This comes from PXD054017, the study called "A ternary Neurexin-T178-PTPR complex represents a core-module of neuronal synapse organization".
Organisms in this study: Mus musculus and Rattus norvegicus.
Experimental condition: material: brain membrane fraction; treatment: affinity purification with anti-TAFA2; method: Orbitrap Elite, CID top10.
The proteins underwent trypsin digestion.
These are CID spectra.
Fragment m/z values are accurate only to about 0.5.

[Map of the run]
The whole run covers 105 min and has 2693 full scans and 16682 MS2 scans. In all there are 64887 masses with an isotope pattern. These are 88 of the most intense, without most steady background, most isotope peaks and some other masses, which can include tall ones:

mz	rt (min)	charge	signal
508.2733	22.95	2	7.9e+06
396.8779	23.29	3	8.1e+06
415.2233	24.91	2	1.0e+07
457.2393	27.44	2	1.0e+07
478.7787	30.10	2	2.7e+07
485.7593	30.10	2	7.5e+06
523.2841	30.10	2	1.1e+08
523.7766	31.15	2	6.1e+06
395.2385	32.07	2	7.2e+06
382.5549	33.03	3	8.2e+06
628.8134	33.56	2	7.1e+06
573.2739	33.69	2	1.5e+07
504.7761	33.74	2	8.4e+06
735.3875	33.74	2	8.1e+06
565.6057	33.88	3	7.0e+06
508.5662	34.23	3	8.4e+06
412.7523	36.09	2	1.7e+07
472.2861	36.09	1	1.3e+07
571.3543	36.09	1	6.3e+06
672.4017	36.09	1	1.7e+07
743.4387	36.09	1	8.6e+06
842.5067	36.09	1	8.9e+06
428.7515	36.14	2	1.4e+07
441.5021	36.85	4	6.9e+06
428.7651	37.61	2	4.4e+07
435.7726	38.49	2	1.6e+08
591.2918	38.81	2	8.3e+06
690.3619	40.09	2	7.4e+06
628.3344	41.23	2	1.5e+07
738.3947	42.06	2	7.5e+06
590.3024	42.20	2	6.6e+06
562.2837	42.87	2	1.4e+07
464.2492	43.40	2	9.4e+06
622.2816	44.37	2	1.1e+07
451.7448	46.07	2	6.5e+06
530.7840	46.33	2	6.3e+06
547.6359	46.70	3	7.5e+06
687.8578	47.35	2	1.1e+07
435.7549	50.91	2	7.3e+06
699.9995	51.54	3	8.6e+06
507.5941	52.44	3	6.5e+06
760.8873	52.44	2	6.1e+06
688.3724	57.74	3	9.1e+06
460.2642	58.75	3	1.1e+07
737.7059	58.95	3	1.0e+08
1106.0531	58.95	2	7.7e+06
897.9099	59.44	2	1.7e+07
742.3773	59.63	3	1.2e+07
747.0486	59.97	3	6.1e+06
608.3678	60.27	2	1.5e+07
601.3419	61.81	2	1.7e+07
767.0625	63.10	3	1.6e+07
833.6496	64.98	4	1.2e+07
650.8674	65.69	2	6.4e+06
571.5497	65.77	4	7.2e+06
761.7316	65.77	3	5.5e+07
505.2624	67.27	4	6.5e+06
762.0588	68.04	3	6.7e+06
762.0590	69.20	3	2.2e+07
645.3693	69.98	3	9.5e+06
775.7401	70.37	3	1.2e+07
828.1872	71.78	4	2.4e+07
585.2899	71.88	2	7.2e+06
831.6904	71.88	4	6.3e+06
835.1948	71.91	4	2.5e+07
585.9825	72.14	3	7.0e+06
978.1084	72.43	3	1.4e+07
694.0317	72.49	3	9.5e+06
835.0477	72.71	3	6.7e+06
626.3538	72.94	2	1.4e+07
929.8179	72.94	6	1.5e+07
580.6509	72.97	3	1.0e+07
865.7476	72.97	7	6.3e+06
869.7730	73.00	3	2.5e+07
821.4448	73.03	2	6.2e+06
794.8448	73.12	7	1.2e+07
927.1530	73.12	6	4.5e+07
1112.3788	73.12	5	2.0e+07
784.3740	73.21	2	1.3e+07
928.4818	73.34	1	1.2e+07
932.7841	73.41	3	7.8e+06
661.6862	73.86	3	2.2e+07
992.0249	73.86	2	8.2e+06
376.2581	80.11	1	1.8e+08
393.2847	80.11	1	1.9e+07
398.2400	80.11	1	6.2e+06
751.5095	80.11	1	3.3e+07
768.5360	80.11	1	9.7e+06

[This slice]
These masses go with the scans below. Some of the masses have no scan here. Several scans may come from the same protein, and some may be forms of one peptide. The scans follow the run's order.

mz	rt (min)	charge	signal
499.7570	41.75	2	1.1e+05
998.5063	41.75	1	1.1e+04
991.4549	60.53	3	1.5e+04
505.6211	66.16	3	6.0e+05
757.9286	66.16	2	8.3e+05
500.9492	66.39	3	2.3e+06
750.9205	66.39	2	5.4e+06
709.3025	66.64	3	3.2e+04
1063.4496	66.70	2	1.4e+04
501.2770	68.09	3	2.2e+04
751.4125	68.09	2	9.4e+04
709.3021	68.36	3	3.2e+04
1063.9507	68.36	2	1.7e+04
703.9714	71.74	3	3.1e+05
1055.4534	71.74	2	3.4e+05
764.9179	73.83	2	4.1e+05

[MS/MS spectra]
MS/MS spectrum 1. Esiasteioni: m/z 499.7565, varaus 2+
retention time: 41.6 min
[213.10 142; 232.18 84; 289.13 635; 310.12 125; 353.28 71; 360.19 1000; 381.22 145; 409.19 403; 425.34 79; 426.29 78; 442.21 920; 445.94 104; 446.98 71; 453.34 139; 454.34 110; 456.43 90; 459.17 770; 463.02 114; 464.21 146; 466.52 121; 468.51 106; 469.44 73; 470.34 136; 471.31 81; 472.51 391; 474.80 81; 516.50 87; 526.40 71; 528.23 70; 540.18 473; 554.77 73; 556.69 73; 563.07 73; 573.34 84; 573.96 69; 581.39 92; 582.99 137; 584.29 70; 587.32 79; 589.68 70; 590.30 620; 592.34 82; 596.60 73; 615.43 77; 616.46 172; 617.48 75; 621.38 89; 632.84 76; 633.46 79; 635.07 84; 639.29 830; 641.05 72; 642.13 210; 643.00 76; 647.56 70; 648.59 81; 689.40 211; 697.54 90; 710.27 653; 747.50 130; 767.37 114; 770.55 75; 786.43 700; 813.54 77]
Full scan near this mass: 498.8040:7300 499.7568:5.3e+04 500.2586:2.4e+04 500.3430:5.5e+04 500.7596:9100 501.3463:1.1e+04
Peak labels: 360.19 y4 | 442.21 y9^2+ | 639.29 b6 | 459.17 y5 | 786.43 y8 | 710.27 b7 | 289.13 y3 | 590.30 y6 | 540.18 b5 | 409.19 b4 | 689.40 y7 | 381.22 a4 | 213.10 b2 | 310.12 b3 | 767.37 b8 | 621.38 b6-18 | 232.18 y2
Candidate: (+27.99)-SPPVMVAGGR
ID confidence: probable, 85%

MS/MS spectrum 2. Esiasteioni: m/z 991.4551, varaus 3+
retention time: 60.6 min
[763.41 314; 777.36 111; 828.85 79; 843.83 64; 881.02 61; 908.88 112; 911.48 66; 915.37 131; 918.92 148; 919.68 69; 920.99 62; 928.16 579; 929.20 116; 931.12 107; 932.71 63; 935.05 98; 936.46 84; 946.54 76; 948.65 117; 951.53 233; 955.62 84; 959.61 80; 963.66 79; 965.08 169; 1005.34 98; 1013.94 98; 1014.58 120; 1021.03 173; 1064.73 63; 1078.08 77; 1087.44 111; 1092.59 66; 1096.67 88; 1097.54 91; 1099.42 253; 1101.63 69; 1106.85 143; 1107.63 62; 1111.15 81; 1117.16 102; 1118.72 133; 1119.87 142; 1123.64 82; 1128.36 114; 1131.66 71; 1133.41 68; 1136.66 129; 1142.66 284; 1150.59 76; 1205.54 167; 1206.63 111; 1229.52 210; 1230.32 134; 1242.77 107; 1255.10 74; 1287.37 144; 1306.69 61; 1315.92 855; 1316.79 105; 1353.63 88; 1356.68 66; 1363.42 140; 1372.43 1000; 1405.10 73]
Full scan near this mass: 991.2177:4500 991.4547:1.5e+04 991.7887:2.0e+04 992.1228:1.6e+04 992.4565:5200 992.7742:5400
Peak labels: 1372.43 y25^2+ | 1315.92 y24^2+ | 928.16 y16^2+ | 763.41 y6 | 1142.66 y21^2+ | 1099.42 y20^2+ | 1229.52 y22^2+ | 1287.37 y23^2+ | 1118.72 b11 or y10-18 | 1136.66 y10 | 948.65 y8 | 1013.94 y18^2+ | 1096.67 b21-18^2+ | 946.54 b9 | 1101.63 b11-17 | 1356.68 y12 | 1306.69 y24-18^2+
Candidate: TQLGDC(+71.04)SGIGDPTHYGYSTGQPC(+57.02)VFIK
ID confidence: probable, 90%

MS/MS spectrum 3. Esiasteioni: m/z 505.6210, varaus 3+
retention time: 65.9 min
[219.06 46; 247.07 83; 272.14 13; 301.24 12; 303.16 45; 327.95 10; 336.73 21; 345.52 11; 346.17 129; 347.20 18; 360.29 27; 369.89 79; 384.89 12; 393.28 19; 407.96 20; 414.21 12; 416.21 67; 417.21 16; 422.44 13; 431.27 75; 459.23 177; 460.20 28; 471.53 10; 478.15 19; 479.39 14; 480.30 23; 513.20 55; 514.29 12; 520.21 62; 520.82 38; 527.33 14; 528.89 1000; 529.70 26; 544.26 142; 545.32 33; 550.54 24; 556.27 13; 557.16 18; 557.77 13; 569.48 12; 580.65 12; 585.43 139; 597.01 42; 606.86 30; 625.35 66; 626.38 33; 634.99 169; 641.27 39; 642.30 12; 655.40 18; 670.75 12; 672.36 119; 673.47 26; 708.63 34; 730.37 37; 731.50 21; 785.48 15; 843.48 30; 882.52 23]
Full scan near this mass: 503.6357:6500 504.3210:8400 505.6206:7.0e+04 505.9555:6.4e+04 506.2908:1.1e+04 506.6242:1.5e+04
Peak labels: 528.89 y8^2+ | 459.23 b4 | 634.99 y10^2+ | 544.26 y4 | 585.43 y9^2+ | 346.17 b3 | 672.36 y5 | 247.07 b2 | 431.27 a4 | 416.21 y3 | 219.06 a2 | 303.16 y2 | 730.37 b6 | 545.32 y4 iso1 | 606.86 b10^2+ | 843.48 b7 | 460.20 b4 iso1 | 673.47 y5 iso1 | 480.30 y7^2+ | 336.73 y5^2+ | 731.50 b6 iso1 | 417.21 y3 iso1
Candidate: VFVLPC(+71.04)IQQIQR
ID confidence: probable, 90%

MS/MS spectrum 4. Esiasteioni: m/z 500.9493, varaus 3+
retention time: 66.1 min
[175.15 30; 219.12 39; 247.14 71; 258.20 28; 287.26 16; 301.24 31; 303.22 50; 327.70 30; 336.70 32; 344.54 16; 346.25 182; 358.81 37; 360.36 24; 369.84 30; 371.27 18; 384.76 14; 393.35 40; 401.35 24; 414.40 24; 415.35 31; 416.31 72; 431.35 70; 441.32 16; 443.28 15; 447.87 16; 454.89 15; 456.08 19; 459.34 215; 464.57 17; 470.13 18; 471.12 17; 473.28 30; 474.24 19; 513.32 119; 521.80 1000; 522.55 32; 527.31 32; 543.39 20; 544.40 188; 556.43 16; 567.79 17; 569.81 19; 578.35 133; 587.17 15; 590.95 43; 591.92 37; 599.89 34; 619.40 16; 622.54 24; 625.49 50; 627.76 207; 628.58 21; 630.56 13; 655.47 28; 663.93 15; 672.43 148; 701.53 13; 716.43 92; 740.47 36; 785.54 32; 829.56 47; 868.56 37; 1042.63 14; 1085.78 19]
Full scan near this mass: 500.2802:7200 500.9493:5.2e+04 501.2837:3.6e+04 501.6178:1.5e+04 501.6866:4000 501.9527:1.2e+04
Relative to scan 3, this peptide measures about 14.02 Da lighter. Shared peaks include scan 3's b2, b3, b4, y2, y3, y4, y5 and y5^2+. Moved by the same mass, divided by the ion's charge: scan 3's b6 to 716.43, b7 to 829.56, b10^2+ to 599.89, y7^2+ to 473.28, y8^2+ to 521.80.
Peak labels: 521.80 y8^2+ | 459.34 b4 | 627.76 y10^2+ | 544.40 y4 | 346.25 b3 | 672.43 y5 | 578.35 y9^2+ | 716.43 b6 | 416.31 y3 | 247.14 b2 | 431.35 a4 | 303.22 y2 | 829.56 b7 | 590.95 b10-18^2+ | 393.35 y6^2+ | 219.12 a2 | 358.81 b6^2+ | 599.89 b10^2+ | 527.31 y4-17 | 785.54 y6 | 336.70 y5^2+ | 415.35 b7^2+ | 473.28 y7^2+ | 175.15 y1 | 1042.63 y8
Candidate: VFVLPC(+57.02)IQQIQR
ID confidence: confident, 99%

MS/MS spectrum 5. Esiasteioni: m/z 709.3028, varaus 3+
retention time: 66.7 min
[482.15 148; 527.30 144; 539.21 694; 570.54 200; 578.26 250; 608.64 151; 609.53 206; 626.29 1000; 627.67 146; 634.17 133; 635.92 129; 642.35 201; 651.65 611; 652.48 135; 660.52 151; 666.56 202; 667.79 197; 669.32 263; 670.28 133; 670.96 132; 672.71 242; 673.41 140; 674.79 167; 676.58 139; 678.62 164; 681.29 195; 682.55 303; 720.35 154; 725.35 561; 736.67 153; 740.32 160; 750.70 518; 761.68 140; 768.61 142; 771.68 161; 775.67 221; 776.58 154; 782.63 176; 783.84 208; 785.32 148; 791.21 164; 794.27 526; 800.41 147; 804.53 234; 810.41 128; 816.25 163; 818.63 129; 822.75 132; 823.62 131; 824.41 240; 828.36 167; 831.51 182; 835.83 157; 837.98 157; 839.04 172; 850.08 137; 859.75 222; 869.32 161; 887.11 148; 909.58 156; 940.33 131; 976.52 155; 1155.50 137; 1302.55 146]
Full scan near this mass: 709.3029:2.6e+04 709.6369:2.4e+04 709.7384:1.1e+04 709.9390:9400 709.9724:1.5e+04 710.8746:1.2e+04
Peak labels: 626.29 y5 | 539.21 y4 | 651.65 b11^2+ | 725.35 y6 | 794.27 b14^2+ | 750.70 b13^2+ | 669.32 b5-18 | 578.26 b10^2+ | 824.41 y7 | 976.52 b17^2+ | 720.35 y13^2+ | 482.15 y3 | 800.41 y14^2+ | 1302.55 b11 | 527.30 b4 | 1155.50 b10 | 670.28 b5-18 iso1
Candidate: MFFTC(+57.02)GPNEAM(+15.99)VVSGFC(+57.02)R
ID confidence: probable, 90%

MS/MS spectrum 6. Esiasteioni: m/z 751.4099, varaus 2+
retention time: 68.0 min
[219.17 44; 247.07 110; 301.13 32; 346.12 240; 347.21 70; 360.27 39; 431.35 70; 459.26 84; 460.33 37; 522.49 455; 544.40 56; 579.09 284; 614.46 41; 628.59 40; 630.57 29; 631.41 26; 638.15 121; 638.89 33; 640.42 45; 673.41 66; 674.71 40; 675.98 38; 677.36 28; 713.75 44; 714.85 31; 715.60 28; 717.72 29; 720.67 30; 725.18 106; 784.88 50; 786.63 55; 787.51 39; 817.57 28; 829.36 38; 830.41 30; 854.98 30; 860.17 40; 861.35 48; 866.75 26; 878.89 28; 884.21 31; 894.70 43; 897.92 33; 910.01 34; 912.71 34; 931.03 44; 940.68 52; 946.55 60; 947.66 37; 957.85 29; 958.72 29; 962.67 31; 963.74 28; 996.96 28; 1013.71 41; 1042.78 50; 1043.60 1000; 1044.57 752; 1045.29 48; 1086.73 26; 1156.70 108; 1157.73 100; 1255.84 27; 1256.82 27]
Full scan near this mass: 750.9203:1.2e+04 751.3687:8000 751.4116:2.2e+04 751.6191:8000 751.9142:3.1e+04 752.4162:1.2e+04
Relative to scan 4, the neutral mass is about 0.98 Da heavier. The peaks in common include that scan's b2, b3, b4 and y4.
Peak labels: 1043.60 y8 | 1044.57 y8 iso1 | 522.49 y8^2+ | 579.09 y9^2+ | 346.12 b3 | 247.07 b2 | 1156.70 y9 | 1157.73 y9 iso1 | 459.26 b4 | 431.35 a4 | 673.41 y5 | 946.55 y7 | 544.40 y4 | 786.63 y6 | 219.17 a2 | 947.66 y7 iso1 | 1255.84 y10 | 1086.73 b9
Candidate: VFVLPC(+57.02)IQ(+0.98)QIQR
ID confidence: probable, 95%

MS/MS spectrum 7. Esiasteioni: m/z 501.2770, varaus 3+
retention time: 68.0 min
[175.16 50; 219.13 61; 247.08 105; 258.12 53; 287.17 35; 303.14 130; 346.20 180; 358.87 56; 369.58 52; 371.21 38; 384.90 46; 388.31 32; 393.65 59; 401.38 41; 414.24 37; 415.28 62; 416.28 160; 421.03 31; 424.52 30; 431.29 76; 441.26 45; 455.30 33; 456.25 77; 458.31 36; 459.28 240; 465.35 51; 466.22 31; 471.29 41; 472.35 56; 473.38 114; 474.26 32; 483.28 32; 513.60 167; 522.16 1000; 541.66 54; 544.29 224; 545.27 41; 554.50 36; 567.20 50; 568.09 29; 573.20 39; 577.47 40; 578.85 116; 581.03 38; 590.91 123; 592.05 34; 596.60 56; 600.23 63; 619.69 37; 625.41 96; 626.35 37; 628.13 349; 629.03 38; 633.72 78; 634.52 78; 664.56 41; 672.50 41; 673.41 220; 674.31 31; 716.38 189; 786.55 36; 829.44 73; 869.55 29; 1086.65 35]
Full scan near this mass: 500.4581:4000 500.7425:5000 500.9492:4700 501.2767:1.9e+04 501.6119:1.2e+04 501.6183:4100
Same neutral mass as scan 6, in a different charge state and at about the same time. The peaks in common include scan 6's b3, b4, b9, y4, y5, y6, y8^2+ and y9^2+.
Peak labels: 522.16 y8^2+ | 628.13 y10^2+ | 459.28 b4 | 544.29 y4 | 673.41 y5 | 716.38 b6 | 346.20 b3 | 416.28 y3 | 303.14 y2 | 578.85 y9^2+ | 247.08 b2 | 431.29 a4 | 829.44 b7 | 415.28 b7^2+ | 219.13 a2 | 175.16 y1 | 441.26 b4-18 | 545.27 y4 iso1 | 786.55 y6 | 1086.65 b9 | 674.31 y5 iso1
Candidate: VFVLPC(+57.02)IQ(+0.98)QIQR
ID confidence: possible, 55%
Runners-up: VFVLPC(+57.02)IQQ(+0.98)IQR, possible, 45%
The doubt is over which residue is modified.

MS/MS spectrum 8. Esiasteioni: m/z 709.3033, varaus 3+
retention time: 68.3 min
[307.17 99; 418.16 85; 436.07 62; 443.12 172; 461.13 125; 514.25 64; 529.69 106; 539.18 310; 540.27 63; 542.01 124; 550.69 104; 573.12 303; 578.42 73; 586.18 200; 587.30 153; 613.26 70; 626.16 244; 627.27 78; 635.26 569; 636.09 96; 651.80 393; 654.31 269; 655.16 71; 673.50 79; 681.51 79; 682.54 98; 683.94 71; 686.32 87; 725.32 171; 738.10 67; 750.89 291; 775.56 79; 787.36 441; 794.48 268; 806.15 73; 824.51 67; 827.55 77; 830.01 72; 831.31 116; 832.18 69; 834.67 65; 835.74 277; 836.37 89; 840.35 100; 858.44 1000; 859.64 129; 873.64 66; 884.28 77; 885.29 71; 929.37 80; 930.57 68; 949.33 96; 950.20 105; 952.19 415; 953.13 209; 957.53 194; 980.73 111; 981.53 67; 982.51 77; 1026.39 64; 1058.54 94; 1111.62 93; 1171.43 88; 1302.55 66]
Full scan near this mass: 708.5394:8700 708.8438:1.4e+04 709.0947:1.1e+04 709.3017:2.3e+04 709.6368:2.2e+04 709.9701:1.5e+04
The same precursor as scan 5, but 2 min later. A modification may sit on another residue here, which would move the fragments between the two sites. Shared peaks include that scan's b11, b11^2+, b13^2+, b14^2+, y4, y5, y6 and y7.
Peak labels: 635.26 y11^2+ | 651.80 b11^2+ | 539.18 y4 | 750.89 b13^2+ | 794.48 b14^2+ | 626.16 y5 | 586.18 b10^2+ | 725.32 y6 | 550.69 b9^2+ | 1171.43 b10 | 627.27 y5 iso1 | 578.42 y10^2+ | 683.94 y12^2+ | 824.51 y7 | 1302.55 b11 | 1026.39 y9 | 540.27 y4 iso1
Candidate: M(+15.99)FFTC(+57.02)GPNEAMVVSGFC(+57.02)R
ID confidence: confident, 99%

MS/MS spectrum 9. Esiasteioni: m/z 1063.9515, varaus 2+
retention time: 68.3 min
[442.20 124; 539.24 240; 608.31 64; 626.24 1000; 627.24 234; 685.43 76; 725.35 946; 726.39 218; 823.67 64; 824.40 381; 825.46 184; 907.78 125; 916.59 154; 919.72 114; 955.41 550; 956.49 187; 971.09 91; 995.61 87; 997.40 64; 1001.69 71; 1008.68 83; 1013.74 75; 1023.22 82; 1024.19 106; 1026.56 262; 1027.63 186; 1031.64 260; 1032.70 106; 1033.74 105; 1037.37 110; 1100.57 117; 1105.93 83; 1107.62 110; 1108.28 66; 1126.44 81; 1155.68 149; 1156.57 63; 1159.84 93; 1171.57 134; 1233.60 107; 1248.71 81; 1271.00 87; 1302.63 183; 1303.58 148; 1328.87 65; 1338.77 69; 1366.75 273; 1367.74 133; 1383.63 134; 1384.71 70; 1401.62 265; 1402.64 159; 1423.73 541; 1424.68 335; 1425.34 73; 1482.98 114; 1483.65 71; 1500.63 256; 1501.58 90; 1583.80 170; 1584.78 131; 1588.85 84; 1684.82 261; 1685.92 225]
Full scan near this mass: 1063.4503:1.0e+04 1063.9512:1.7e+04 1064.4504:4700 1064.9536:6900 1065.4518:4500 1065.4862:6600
Peak labels: 626.24 y5 | 725.35 y6 | 955.41 y8 | 1423.73 y13 | 824.40 y7 | 1424.68 y13 iso1 | 1366.75 y12 | 1401.62 b12 | 1026.56 y9 | 1684.82 y15 | 1500.63 b13 | 539.24 y4 | 627.24 y5 iso1 | 1685.92 y15 iso1 | 726.39 y6 iso1 | 956.49 y8 iso1 | 1027.63 y9 iso1 | 825.46 y7 iso1 | 1302.63 b11 | 1583.80 y14 | 1402.64 b12 iso1 | 916.59 y16^2+ | 1155.68 y10 | 1303.58 b11 iso1 | 1171.57 b10 | 1383.63 b12-18 | 1367.74 y12 iso1 | 1584.78 y14 iso1 | 442.20 b3 | 1100.57 b9 | 1501.58 b13 iso1 | 685.43 b5-18 | 1483.65 b13-17 | 608.31 y5-18 | 1156.57 y10 iso1
Candidate: M(+15.99)FFTC(+57.02)GPNEAMVVSGFC(+57.02)R at M+1
ID confidence: confident, 99%

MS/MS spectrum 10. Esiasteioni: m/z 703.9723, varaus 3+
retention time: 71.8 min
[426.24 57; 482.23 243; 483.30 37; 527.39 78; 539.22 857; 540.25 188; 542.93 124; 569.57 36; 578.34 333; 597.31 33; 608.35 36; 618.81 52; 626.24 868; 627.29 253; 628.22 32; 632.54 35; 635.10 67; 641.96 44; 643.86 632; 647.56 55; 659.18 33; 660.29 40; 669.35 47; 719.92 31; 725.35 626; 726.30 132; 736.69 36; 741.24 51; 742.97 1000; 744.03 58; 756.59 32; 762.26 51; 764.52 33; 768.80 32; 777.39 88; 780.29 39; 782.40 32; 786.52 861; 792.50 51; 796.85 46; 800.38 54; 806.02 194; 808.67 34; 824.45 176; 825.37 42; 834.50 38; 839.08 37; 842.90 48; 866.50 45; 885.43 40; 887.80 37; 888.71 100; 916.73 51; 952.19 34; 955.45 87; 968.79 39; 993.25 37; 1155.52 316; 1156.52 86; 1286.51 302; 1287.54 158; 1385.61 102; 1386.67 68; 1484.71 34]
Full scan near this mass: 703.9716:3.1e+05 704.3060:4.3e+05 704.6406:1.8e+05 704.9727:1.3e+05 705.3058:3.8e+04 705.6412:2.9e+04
Relative to scan 5, this peptide measures about 15.99 Da lighter. Shared peaks include that scan's b4, y3, y4, y5, y6 and y7. Moved by the same mass, divided by the ion's charge: scan 5's b11 to 1286.51, b11^2+ to 643.86, b13^2+ to 742.97, b14^2+ to 786.52, y14^2+ to 792.50.
Peak labels: 742.97 b13^2+ | 626.24 y5 | 786.52 b14^2+ | 539.22 y4 | 643.86 b11^2+ | 725.35 y6 | 578.34 b10^2+ or y10^2+ | 1155.52 y10 | 1286.51 b11 | 627.29 y5 iso1 | 482.23 y3 | 806.02 b15-18^2+ | 540.25 y4 iso1 | 824.45 y7 | 1287.54 b11 iso1 | 542.93 b9^2+ | 1385.61 b12 | 888.71 b16^2+ | 777.39 b14-18^2+ | 955.45 y8 | 1156.52 y10 iso1 | 527.39 b4 | 1386.67 b12 iso1 | 426.24 b3 | 792.50 y14^2+ | 842.90 y15^2+ | 669.35 b5-18 | 825.37 y7 iso1 | 483.30 y3 iso1 | 608.35 y5-18 | 1484.71 b13
Candidate: MFFTC(+57.02)GPNEAMVVSGFC(+57.02)R
ID confidence: confident, 99%

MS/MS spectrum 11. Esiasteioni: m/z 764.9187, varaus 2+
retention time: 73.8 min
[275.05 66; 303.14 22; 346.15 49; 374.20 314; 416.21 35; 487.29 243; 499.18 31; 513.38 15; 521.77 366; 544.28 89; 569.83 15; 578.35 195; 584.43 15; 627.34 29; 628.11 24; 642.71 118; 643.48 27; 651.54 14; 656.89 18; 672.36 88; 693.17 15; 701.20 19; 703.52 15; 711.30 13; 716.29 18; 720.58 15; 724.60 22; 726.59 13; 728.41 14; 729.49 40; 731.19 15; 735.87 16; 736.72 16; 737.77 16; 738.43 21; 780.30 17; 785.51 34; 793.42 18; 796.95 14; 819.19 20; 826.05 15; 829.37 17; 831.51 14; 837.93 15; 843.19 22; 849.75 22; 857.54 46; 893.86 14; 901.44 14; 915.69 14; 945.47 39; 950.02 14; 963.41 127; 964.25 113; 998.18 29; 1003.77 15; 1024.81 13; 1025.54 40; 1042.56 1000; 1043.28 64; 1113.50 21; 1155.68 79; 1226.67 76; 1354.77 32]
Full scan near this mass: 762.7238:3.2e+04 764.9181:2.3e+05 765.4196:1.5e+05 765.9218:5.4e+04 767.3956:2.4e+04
Compared with scan 4, this peptide measures about 28.00 Da heavier. The peaks in common include scan 4's y2, y3, y4, y5, y6, y8, y8^2+ and y9^2+. Shifted by that mass: that scan's b2 to 275.05, b3 to 374.20, b4 to 487.29, b7 to 857.54.
Peak labels: 1042.56 y8 | 521.77 y8^2+ | 374.20 b3 | 487.29 b4 | 578.35 y9^2+ | 544.28 y4 | 672.36 y5 | 1155.68 y9 | 1226.67 b10 | 275.05 b2 | 346.15 a3 | 857.54 b7 | 1025.54 y8-17 | 945.47 y7 | 416.21 y3 | 785.51 y6 | 1354.77 b11 | 303.14 y2 | 1113.50 b9
Candidate: (+27.99)-VFVLPC(+57.02)IQQIQR
ID confidence: probable, 90%

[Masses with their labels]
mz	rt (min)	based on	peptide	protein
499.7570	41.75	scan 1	(+27.99)-SPPVMVAGGR	Flot1
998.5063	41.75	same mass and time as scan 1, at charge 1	(+27.99)-SPPVMVAGGR	Flot1
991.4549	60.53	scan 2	TQLGDC(+71.04)SGIGDPTHYGYSTGQPC(+57.02)VFIK	Atp1b2
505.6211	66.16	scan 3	VFVLPC(+71.04)IQQIQR	Flot1
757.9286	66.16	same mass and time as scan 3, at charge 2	VFVLPC(+71.04)IQQIQR	Flot1
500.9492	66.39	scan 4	VFVLPC(+57.02)IQQIQR	Flot1
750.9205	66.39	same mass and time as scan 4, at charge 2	VFVLPC(+57.02)IQQIQR	Flot1
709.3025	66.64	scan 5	MFFTC(+57.02)GPNEAM(+15.99)VVSGFC(+57.02)R	Flot1
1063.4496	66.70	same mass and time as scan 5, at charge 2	MFFTC(+57.02)GPNEAM(+15.99)VVSGFC(+57.02)R	Flot1
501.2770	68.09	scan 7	VFVLPC(+57.02)IQ(+0.98)QIQR (site uncertain)	Flot1
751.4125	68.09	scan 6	VFVLPC(+57.02)IQ(+0.98)QIQR	Flot1
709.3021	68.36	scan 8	M(+15.99)FFTC(+57.02)GPNEAMVVSGFC(+57.02)R	Flot1
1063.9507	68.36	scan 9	M(+15.99)FFTC(+57.02)GPNEAMVVSGFC(+57.02)R at M+1	Flot1
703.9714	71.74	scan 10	MFFTC(+57.02)GPNEAMVVSGFC(+57.02)R	Flot1
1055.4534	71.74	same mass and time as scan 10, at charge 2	MFFTC(+57.02)GPNEAMVVSGFC(+57.02)R	Flot1
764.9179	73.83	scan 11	(+27.99)-VFVLPC(+57.02)IQQIQR	Flot1

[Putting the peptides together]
- Scans 1, 3, 4, 5, 6, 7, 8, 9, 10 and 11: 3 peptides of Flotillin-1 (Flot1, O08917). These scans cover residues 1-40 of its 428 residues.